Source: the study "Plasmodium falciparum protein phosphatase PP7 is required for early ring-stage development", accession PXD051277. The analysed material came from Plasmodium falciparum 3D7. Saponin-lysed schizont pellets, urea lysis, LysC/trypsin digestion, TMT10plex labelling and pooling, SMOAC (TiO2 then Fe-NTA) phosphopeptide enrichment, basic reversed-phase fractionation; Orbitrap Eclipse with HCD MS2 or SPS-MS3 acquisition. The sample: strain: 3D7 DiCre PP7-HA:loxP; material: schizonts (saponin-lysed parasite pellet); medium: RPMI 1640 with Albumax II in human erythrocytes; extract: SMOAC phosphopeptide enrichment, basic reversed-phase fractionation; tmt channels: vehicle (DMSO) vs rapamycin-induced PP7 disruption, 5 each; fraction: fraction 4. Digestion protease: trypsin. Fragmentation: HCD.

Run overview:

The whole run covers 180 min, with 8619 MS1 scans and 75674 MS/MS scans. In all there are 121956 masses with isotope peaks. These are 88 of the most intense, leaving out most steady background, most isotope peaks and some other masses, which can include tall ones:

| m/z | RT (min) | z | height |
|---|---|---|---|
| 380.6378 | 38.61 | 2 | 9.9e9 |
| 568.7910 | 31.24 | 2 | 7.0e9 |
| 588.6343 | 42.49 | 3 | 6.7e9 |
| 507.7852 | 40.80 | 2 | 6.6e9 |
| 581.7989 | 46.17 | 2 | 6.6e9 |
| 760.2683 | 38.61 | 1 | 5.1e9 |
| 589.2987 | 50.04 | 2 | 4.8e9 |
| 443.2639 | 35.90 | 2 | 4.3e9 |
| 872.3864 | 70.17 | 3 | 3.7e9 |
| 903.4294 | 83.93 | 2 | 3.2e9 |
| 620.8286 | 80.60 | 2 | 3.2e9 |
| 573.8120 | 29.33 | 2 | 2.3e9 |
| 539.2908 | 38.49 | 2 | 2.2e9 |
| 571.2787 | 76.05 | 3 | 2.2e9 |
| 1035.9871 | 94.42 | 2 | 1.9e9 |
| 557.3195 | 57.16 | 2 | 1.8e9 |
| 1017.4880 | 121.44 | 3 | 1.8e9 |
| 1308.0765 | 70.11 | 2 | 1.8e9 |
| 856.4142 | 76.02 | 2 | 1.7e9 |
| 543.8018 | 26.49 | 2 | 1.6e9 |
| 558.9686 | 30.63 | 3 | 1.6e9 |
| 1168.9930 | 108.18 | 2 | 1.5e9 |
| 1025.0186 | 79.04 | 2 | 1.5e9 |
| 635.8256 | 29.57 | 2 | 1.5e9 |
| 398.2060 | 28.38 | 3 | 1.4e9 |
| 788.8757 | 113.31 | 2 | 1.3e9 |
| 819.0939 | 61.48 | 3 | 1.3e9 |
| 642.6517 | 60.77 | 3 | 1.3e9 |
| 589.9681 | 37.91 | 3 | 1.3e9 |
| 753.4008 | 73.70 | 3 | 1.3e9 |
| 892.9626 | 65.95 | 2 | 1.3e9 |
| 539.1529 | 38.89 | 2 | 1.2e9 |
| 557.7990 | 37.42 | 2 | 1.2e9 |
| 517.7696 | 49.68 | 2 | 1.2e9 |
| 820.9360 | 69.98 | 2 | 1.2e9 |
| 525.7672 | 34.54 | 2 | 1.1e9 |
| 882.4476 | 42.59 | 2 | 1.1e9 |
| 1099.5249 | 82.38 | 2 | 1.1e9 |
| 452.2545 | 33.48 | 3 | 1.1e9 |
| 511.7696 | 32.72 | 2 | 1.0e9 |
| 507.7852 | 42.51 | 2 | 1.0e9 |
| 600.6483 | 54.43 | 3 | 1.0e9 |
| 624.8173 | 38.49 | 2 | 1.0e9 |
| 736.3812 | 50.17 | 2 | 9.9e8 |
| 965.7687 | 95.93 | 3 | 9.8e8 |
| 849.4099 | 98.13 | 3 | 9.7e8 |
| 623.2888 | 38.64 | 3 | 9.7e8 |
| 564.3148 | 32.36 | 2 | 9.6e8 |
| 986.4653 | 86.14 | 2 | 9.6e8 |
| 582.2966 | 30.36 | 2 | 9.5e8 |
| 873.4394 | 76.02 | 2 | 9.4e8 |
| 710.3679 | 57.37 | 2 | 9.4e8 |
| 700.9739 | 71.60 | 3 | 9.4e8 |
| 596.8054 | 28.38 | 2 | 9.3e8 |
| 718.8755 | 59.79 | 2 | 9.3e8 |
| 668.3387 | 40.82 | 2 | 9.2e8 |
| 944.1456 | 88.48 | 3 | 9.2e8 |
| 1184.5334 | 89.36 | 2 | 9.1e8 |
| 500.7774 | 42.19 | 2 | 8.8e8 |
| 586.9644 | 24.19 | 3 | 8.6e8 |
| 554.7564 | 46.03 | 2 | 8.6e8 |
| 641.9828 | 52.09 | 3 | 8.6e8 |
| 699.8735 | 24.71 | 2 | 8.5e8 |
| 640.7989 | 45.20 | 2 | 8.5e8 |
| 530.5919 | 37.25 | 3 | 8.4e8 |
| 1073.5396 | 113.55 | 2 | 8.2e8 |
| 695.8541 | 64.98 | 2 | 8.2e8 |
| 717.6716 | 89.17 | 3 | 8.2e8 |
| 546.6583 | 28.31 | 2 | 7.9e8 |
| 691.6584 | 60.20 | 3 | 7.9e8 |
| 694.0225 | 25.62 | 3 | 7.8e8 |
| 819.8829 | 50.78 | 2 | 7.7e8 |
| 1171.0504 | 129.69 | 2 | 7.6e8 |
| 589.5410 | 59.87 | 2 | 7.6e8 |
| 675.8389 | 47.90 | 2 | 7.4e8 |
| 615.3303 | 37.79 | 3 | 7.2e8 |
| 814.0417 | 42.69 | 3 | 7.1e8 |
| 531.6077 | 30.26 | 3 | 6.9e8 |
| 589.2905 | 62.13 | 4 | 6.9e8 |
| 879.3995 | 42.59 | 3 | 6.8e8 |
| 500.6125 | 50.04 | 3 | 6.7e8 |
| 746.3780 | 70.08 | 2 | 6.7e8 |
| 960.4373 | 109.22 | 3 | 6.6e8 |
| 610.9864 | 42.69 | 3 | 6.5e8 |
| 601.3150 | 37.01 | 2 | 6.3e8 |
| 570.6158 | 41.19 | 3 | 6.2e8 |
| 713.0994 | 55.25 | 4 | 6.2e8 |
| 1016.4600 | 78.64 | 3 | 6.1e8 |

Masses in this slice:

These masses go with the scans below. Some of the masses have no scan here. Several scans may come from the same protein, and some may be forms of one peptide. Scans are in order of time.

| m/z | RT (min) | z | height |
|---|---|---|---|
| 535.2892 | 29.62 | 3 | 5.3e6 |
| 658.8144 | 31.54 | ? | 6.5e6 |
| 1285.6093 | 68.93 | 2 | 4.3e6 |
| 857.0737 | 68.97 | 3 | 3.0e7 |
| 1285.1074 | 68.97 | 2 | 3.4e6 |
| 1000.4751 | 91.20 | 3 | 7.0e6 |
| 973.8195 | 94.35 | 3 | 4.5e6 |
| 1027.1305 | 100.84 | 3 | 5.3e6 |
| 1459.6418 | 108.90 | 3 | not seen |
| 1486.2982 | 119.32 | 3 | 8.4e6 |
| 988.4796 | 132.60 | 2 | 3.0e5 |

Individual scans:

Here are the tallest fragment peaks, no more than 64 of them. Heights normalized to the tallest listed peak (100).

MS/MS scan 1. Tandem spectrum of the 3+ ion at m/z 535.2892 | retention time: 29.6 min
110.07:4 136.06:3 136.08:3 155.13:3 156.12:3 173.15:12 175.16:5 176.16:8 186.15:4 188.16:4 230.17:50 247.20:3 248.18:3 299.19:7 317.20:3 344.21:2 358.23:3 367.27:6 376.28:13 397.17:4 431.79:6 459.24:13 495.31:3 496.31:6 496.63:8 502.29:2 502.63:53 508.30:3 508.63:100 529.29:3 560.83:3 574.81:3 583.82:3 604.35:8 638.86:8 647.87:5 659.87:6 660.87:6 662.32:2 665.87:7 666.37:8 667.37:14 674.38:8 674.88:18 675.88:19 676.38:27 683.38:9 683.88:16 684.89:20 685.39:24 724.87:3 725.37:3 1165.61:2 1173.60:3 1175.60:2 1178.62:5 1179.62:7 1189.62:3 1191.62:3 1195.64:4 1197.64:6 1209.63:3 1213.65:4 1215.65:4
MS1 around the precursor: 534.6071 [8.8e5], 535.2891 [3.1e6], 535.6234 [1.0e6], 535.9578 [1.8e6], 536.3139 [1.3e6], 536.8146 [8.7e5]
Best candidate: (+229.16)-S(+79.97)SEEEK(+229.16)K(+229.16) (0.80); (+229.16)-SS(+79.97)EEEK(+229.16)K(+229.16) (0.20)
From: Zinc finger protein, putative (PF3D7_0615600, C6KSZ7)
Interpreted peaks under the best match:
230.17 → intact tag
367.27 → y2(2+)
376.28 → y1
397.17 → b1
431.79 → y3(2+)
496.31 → y4(2+)
502.63 → precursor-H3PO4(3+)
529.29 → precursor-H2O(3+)
560.83 → y5(2+)
604.35 → y6(2+)

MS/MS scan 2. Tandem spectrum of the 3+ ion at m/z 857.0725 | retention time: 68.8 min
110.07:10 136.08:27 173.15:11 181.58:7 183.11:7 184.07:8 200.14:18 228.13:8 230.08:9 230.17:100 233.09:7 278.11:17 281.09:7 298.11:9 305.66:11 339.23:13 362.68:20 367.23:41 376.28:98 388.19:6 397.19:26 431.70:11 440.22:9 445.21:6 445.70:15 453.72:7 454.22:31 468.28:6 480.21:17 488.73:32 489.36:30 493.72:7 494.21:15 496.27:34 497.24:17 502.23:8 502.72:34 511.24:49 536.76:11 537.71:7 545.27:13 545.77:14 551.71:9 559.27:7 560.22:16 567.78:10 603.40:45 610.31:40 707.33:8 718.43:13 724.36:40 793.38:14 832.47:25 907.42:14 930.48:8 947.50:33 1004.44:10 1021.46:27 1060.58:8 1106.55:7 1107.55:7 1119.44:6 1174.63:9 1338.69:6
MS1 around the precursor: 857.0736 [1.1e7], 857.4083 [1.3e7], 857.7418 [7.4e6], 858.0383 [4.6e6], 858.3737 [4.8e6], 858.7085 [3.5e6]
Best candidate: (+229.16)-HENNS(+79.97)NNIYNIDNDNIK(+229.16) (0.99)
From: Zinc finger protein, putative (PF3D7_0615600, C6KSZ7)
Interpreted peaks:
110.07 → imm. H
136.08 → imm. Y
200.14 → int(NI-CO)
228.13 → int(NI)
230.08 → int(DN)
230.17 → intact tag
278.11 → int(YN)
305.66 → b3(2+)
339.23 → a1
362.68 → b4(2+)
367.23 → b1
376.28 → y1
397.19 → b5-H3PO4(2+)
454.22 → b6-H3PO4(2+)
468.28 → a2
489.36 → y2
496.27 → b2
511.24 → b7-H3PO4(2+)
551.71 → b7-NH3(2+)
560.22 → b7(2+)
567.78 → b8-H3PO4(2+)
603.40 → y3
610.31 → b3
707.33 → b4-NH3
718.43 → y4
724.36 → b4
793.38 → b5-H3PO4
832.47 → y5
907.42 → b6-H3PO4
930.48 → y6-NH3
947.50 → y6
1021.46 → b7-H3PO4
1060.58 → y7
1119.44 → b7
1174.63 → y8

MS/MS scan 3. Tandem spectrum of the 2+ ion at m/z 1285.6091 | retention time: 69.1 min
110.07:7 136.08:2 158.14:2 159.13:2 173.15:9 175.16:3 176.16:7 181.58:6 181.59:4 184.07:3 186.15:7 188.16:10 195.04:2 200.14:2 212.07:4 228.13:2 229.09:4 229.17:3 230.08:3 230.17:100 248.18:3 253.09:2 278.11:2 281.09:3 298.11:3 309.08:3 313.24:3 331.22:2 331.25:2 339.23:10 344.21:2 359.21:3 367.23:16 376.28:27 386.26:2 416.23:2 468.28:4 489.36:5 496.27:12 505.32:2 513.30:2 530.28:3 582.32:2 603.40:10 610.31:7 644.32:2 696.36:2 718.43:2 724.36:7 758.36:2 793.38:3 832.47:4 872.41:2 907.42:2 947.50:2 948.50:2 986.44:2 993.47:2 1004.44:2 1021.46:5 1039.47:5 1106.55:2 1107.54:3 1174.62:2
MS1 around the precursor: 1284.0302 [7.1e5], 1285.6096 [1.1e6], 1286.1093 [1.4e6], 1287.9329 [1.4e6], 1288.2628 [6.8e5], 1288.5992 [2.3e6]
Best candidate: (+229.16)-HENNSNNIY(+79.97)NIDNDNIK(+229.16) as its M+1 isotope (0.65); (+229.16)-HENNS(+79.97)NNIYNIDNDNIK(+229.16) as its M+1 isotope (0.30)
From: Zinc finger protein, putative (PF3D7_0615600, C6KSZ7)
Interpreted peaks under the best match:
110.07 → imm. H
136.08 → imm. Y
230.17 → intact tag
339.23 → a1
367.23 → b1
376.28 → y1
468.28 → a2
489.36 → y2
496.27 → b2
582.32 → a3
603.40 → y3
610.31 → b3
696.36 → a4
718.43 → y4
724.36 → b4
793.38 → b5-H2O
832.47 → y5
907.42 → b6-H2O
947.50 → y6
948.50 → y6+i
1021.46 → b7-H2O
1039.47 → b7
1174.62 → y8

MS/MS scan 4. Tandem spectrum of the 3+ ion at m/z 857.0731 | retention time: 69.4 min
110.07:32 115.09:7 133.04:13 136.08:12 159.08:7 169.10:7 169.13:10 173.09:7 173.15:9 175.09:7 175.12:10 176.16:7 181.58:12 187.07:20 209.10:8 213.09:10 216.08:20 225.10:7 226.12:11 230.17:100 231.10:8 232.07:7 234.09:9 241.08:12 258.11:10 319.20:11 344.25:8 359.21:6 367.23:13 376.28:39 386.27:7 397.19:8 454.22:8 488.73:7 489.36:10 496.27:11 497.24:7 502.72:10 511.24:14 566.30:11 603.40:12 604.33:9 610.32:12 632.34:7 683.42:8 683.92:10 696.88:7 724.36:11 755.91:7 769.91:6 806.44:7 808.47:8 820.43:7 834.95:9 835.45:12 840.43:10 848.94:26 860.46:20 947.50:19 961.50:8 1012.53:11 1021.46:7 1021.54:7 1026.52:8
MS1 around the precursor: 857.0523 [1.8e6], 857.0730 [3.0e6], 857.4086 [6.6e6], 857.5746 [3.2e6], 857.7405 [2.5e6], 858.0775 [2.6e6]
Same precursor as scan 2. Shared peaks include scan 2's b1, b2, b3, b4, y1, y2, y3 and y6.
Best candidate: (+229.16)-HENNS(+79.97)NNIYNIDNDNIK(+229.16) (0.99)
From: Zinc finger protein, putative (PF3D7_0615600, C6KSZ7)
Interpreted peaks:
110.07 → imm. H
136.08 → imm. Y
230.17 → intact tag
367.23 → b1
376.28 → y1
397.19 → b5-H3PO4(2+)
454.22 → b6-H3PO4(2+)
489.36 → y2
496.27 → b2
511.24 → b7-H3PO4(2+)
603.40 → y3
610.32 → b3
724.36 → b4
947.50 → y6
1021.46 → b7-H3PO4

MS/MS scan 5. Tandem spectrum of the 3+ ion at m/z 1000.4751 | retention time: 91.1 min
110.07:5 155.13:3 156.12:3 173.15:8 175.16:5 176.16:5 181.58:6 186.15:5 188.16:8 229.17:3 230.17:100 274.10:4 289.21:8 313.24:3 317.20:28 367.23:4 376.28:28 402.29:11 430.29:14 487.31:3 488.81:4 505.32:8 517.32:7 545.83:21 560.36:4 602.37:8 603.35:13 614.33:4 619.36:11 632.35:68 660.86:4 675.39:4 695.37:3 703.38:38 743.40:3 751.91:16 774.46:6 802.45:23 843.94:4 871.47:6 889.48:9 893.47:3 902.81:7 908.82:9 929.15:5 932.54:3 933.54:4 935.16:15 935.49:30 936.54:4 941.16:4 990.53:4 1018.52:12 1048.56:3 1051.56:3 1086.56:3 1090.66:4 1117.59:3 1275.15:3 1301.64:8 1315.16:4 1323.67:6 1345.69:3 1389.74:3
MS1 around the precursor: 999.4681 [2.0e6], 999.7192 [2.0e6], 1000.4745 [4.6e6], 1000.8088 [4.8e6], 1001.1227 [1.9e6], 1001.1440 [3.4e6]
Best candidate: (+229.16)-SISDAVSEVS(+79.97)DLS(+79.97)DDNK(+229.16)NEK(+229.16) (0.99)
From: SAC3 domain-containing protein, putative (PF3D7_0602600, C6KSM6)
Interpreted peaks:
230.17 → intact tag
274.10 → int(SDA)
289.21 → a1
317.20 → b1
376.28 → y1
402.29 → a2
430.29 → b2
487.31 → y2-H2O
488.81 → y4(2+)
505.32 → y2
517.32 → b3
545.83 → y5(2+)
603.35 → y6(2+)
614.33 → b4-H2O
619.36 → y3
632.35 → b4
660.86 → y7(2+)
675.39 → a5
695.37 → y8-H3PO4(2+)
703.38 → b5
751.91 → y9-H3PO4(2+)
774.46 → a6
802.45 → b6
871.47 → b7-H2O
889.48 → b7
990.53 → a8
1018.52 → b8
1090.66 → y5
1117.59 → b9
1301.64 → b11-H3PO4
1389.74 → y8-H3PO4

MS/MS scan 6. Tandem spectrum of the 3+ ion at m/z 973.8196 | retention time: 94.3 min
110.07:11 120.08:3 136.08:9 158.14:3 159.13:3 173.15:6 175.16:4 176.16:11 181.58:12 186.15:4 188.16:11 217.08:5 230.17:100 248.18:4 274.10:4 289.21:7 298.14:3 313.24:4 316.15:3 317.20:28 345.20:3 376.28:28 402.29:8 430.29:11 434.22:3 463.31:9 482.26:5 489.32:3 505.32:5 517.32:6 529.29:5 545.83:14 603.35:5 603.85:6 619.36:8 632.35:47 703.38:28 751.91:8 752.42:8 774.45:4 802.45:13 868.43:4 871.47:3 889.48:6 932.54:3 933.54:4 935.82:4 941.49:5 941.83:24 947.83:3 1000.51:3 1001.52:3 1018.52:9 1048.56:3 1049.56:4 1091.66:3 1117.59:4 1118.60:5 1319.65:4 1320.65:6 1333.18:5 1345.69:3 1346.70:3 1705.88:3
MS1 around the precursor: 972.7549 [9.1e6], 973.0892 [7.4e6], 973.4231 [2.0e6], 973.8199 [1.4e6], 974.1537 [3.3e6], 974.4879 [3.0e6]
Against scan 5, this peptide measures about 79.97 Da lighter. Recurring here: that scan's b7, b8, b9, y1, y2, y3, y5(2+) and y6(2+).
Best candidate: (+229.16)-SISDAVSEVSDLS(+79.97)DDNK(+229.16)NEK(+229.16) (0.99)
From: SAC3 domain-containing protein, putative (PF3D7_0602600, C6KSM6)
Interpreted peaks:
217.08 → int(SE)
230.17 → intact tag
274.10 → int(SDA)
289.21 → a1
298.14 → int(ISD-H2O)
316.15 → int(ISD)
317.20 → b1
376.28 → y1
402.29 → a2
430.29 → b2
505.32 → y2
517.32 → b3
545.83 → y5(2+)
603.35 → y6(2+)
603.85 → y6(2+)+i
619.36 → y3
632.35 → b4
703.38 → b5
751.91 → y9-H3PO4(2+)
752.42 → y9-H3PO4(2+)+i
774.45 → a6
802.45 → b6
871.47 → b7-H2O
889.48 → b7
1000.51 → b8-H2O
1001.52 → b8-H2O+i
1018.52 → b8
1117.59 → b9
1118.60 → b9+i
1319.65 → b11
1320.65 → b11+i

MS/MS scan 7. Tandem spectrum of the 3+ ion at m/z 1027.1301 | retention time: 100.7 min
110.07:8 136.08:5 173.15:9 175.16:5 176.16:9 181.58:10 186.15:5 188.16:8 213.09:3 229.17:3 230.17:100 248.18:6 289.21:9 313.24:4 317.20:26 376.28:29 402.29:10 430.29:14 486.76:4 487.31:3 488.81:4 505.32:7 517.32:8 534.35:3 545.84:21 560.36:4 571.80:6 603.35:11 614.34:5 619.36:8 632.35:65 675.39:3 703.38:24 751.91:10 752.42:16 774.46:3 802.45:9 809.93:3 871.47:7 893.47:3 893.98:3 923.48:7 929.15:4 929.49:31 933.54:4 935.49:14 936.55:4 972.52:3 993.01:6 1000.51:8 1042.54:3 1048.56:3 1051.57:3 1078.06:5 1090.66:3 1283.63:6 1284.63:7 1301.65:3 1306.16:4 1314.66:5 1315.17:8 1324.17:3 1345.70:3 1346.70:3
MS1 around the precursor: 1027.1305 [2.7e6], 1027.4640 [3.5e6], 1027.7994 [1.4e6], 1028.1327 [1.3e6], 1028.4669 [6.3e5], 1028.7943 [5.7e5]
Against scan 5, this peptide measures about 79.97 Da heavier. The peaks in common include scan 5's b6, y1, y2, y3, y4(2+), y5, y5(2+) and y6(2+).
Best candidate: (+229.16)-SISDAVS(+79.97)EVS(+79.97)DLS(+79.97)DDNK(+229.16)NEK(+229.16) (0.98)
From: SAC3 domain-containing protein, putative (PF3D7_0602600, C6KSM6)
Interpreted peaks:
230.17 → intact tag
289.21 → a1
317.20 → b1
376.28 → y1
402.29 → a2
430.29 → b2
487.31 → y2-H2O
488.81 → y4(2+)
505.32 → y2
517.32 → b3
545.84 → y5(2+)
603.35 → y6(2+)
614.34 → b4-H2O
619.36 → y3
632.35 → b4
675.39 → a5
703.38 → b5
751.91 → y9-H3PO4(2+)
752.42 → y9-H3PO4(2+)+i
774.46 → a6
802.45 → b6
871.47 → b7-H3PO4
1000.51 → b8-H3PO4
1090.66 → y5

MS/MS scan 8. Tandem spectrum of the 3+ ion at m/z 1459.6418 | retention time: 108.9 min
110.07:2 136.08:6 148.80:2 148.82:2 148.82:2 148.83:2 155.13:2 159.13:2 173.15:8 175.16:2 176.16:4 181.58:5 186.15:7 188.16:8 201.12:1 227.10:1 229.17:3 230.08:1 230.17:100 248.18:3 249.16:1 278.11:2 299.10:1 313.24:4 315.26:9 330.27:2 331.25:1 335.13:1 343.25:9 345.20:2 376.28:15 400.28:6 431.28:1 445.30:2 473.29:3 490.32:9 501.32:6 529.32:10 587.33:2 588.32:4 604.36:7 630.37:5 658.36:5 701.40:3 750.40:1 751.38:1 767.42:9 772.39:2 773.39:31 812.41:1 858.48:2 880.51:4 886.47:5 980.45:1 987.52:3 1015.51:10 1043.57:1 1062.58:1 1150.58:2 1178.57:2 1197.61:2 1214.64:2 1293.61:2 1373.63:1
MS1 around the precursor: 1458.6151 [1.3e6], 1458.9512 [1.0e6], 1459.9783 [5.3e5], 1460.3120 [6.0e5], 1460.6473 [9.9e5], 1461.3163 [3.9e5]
Best candidate: (+229.16)-LGEEDLEYNSDNYDK(+229.16)DDYS(+79.97)DEDGNYLYNNK(+229.16) (0.30); (+229.16)-LGEEDLEYNSDNYDK(+229.16)DDY(+79.97)SDEDGNYLYNNK(+229.16) (0.25); (+229.16)-LGEEDLEYNS(+79.97)DNYDK(+229.16)DDYSDEDGNYLYNNK(+229.16) (0.25); (+229.16)-LGEEDLEYNSDNY(+79.97)DK(+229.16)DDYSDEDGNYLYNNK(+229.16) (0.15)
From: SAC3 domain-containing protein, putative (PF3D7_0602600, C6KSM6)
Interpreted peaks under the best match:
136.08 → imm. Y
230.08 → int(DN)
230.17 → intact tag
278.11 → int(YN)
315.26 → a1
335.13 → int(GNY)
343.25 → b1
376.28 → y1
400.28 → b2
473.29 → y2-NH3
490.32 → y2
501.32 → a3
529.32 → b3
587.33 → y3-NH3
588.32 → int(DK(+229.16)D)
604.36 → y3
630.37 → a4
658.36 → b4
750.40 → y4-NH3
751.38 → int(YDK(+229.16)D)
767.42 → y4
773.39 → b5
858.48 → a6
880.51 → y5
886.47 → b6
987.52 → a7
1015.51 → b7
1043.57 → y6
1150.58 → a8
1178.57 → b8
1197.61 → y8-NH3
1214.64 → y8

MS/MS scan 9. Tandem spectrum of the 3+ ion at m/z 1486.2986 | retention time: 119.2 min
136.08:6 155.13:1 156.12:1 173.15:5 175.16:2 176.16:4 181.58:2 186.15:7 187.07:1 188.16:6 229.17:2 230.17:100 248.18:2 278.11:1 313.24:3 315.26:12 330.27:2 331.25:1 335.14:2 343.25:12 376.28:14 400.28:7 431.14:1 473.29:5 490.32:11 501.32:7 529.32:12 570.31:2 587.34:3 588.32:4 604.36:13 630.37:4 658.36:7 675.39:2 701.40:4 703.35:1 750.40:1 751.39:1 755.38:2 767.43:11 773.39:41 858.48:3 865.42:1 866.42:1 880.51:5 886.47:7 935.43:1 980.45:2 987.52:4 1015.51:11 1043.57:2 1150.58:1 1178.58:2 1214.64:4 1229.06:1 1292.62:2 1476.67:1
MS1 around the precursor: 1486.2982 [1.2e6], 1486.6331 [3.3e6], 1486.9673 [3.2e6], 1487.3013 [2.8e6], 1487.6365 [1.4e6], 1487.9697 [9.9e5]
Best candidate: (+229.16)-LGEEDLEYNS(+79.97)DNYDK(+229.16)DDYS(+79.97)DEDGNYLYNNK(+229.16) (0.35); (+229.16)-LGEEDLEYNS(+79.97)DNYDK(+229.16)DDY(+79.97)SDEDGNYLYNNK(+229.16) (0.20); (+229.16)-LGEEDLEYNS(+79.97)DNY(+79.97)DK(+229.16)DDYSDEDGNYLYNNK(+229.16) (0.15); (+229.16)-LGEEDLEYNSDNYDK(+229.16)DDY(+79.97)S(+79.97)DEDGNYLYNNK(+229.16) (0.15)
From: SAC3 domain-containing protein, putative (PF3D7_0602600, C6KSM6), if the peptide is right
Interpreted peaks under the best match:
136.08 → imm. Y
187.07 → int(GE)
230.17 → intact tag
278.11 → int(YN)
315.26 → a1
335.14 → int(GNY)
343.25 → b1
376.28 → y1
400.28 → b2
431.14 → int(GEED)
473.29 → y2-NH3
490.32 → y2
501.32 → a3
529.32 → b3
587.34 → y3-NH3
588.32 → int(DK(+229.16)D)
604.36 → y3
630.37 → a4
658.36 → b4
703.35 → int(DK(+229.16)DD)
750.40 → y4-NH3
755.38 → b5-H2O
767.43 → y4
773.39 → b5
858.48 → a6
880.51 → y5
886.47 → b6
987.52 → a7
1015.51 → b7
1043.57 → y6
1150.58 → a8
1178.58 → b8
1214.64 → y8
1292.62 → b9
1476.67 → b11-H3PO4

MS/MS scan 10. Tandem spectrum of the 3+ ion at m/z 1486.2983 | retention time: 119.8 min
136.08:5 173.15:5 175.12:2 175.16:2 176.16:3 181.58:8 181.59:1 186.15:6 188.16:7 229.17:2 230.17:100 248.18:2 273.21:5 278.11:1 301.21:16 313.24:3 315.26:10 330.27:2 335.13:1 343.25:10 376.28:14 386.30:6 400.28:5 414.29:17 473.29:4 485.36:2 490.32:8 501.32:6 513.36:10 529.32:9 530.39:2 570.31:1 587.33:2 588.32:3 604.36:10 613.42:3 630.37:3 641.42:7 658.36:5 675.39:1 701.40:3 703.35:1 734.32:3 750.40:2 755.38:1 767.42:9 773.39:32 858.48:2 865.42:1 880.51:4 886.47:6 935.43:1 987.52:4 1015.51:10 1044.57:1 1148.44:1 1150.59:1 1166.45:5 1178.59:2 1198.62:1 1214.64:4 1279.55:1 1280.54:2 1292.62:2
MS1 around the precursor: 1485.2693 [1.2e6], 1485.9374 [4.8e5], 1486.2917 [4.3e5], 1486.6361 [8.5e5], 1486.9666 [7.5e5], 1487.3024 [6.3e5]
Best candidate: (+229.16)-LGEEDLEYNS(+79.97)DNYDK(+229.16)DDYS(+79.97)DEDGNYLYNNK(+229.16) (0.30); (+229.16)-LGEEDLEYNSDNYDK(+229.16)DDY(+79.97)S(+79.97)DEDGNYLYNNK(+229.16) (0.15); (+229.16)-LGEEDLEYNS(+79.97)DNYDK(+229.16)DDY(+79.97)SDEDGNYLYNNK(+229.16) (0.15); (+229.16)-LGEEDLEYNSDNY(+79.97)DK(+229.16)DDYS(+79.97)DEDGNYLYNNK(+229.16) (0.10)
From: SAC3 domain-containing protein, putative (PF3D7_0602600, C6KSM6), if the peptide is right
Interpreted peaks under the best match:
136.08 → imm. Y
230.17 → intact tag
315.26 → a1
335.13 → int(GNY)
343.25 → b1
376.28 → y1
400.28 → b2
473.29 → y2-NH3
490.32 → y2
501.32 → a3
529.32 → b3
587.33 → y3-NH3
588.32 → int(DK(+229.16)D)
604.36 → y3
630.37 → a4
658.36 → b4
703.35 → int(DK(+229.16)DD)
750.40 → y4-NH3
755.38 → b5-H2O
767.42 → y4
773.39 → b5
858.48 → a6
880.51 → y5
886.47 → b6
987.52 → a7
1015.51 → b7
1150.59 → a8
1178.59 → b8
1214.64 → y8
1292.62 → b9

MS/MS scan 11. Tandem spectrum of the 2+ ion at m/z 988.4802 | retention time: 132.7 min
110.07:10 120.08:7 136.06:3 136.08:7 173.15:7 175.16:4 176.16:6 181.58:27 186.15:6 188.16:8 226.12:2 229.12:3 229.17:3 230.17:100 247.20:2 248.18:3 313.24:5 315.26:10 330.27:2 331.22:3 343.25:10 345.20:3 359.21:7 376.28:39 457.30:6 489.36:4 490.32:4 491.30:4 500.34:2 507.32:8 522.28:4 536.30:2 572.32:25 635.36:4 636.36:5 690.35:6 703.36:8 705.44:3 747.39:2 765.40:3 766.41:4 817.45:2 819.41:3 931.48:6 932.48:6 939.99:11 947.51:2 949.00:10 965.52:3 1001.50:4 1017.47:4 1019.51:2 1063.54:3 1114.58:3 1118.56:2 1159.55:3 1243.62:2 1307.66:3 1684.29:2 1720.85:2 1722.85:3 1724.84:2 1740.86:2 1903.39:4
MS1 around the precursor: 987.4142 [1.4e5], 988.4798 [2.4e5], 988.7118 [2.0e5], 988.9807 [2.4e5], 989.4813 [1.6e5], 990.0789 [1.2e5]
Best candidate: (+229.16)-INDMIDS(+79.97)IEEMK(+229.16) (0.99)
From: SAC3 domain-containing protein, putative (PF3D7_0602600, C6KSM6)
Interpreted peaks:
230.17 → intact tag
315.26 → a1
343.25 → b1
376.28 → y1
457.30 → b2
507.32 → y2
572.32 → b3
636.36 → y3
703.36 → b4
747.39 → y4-H2O
765.40 → y4
931.48 → b6
932.48 → b6+i
947.51 → y6-H3PO4

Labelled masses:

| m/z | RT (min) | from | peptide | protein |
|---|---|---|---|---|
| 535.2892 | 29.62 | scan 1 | (+229.16)-S(+79.97)SEEEK(+229.16)K(+229.16) (site uncertain) | Zinc finger protein, putative (C6KSZ7) |
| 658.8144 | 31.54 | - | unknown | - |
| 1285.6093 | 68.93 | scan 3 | (+229.16)-HENNSNNIY(+79.97)NIDNDNIK(+229.16) as its M+1 isotope (site uncertain) | Zinc finger protein, putative (C6KSZ7) |
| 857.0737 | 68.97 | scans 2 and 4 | (+229.16)-HENNS(+79.97)NNIYNIDNDNIK(+229.16) | Zinc finger protein, putative (C6KSZ7) |
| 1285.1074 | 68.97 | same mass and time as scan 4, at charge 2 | (+229.16)-HENNS(+79.97)NNIYNIDNDNIK(+229.16) | Zinc finger protein, putative (C6KSZ7) |
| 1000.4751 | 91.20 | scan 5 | (+229.16)-SISDAVSEVS(+79.97)DLS(+79.97)DDNK(+229.16)NEK(+229.16) | SAC3 domain-containing protein, putative (C6KSM6) |
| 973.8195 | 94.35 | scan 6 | (+229.16)-SISDAVSEVSDLS(+79.97)DDNK(+229.16)NEK(+229.16) | SAC3 domain-containing protein, putative (C6KSM6) |
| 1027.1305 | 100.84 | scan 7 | (+229.16)-SISDAVS(+79.97)EVS(+79.97)DLS(+79.97)DDNK(+229.16)NEK(+229.16) | SAC3 domain-containing protein, putative (C6KSM6) |
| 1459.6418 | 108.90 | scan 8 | (+229.16)-LGEEDLEYNSDNYDK(+229.16)DDYS(+79.97)DEDGNYLYNNK(+229.16) (site uncertain) | SAC3 domain-containing protein, putative (C6KSM6) |
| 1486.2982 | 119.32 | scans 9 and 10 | (+229.16)-LGEEDLEYNS(+79.97)DNYDK(+229.16)DDYS(+79.97)DEDGNYLYNNK(+229.16) (only a guess) | SAC3 domain-containing protein, putative (C6KSM6), if the peptide is right |
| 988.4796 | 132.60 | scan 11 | (+229.16)-INDMIDS(+79.97)IEEMK(+229.16) | SAC3 domain-containing protein, putative (C6KSM6) |

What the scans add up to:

- Scans 1, 2, 3 and 4: 2 peptides of Zinc finger protein, putative (PF3D7_0615600, C6KSZ7). These scans cover residues 171-177 and 2184-2200 of its 2528 residues.
- Scans 5, 6, 7, 8 and 11: 3 peptides of SAC3 domain-containing protein, putative (PF3D7_0602600, C6KSM6). These scans cover residues 385-396, 461-480 and 731-760 of its 1297 residues. Scans 9 and 10 may belong here too.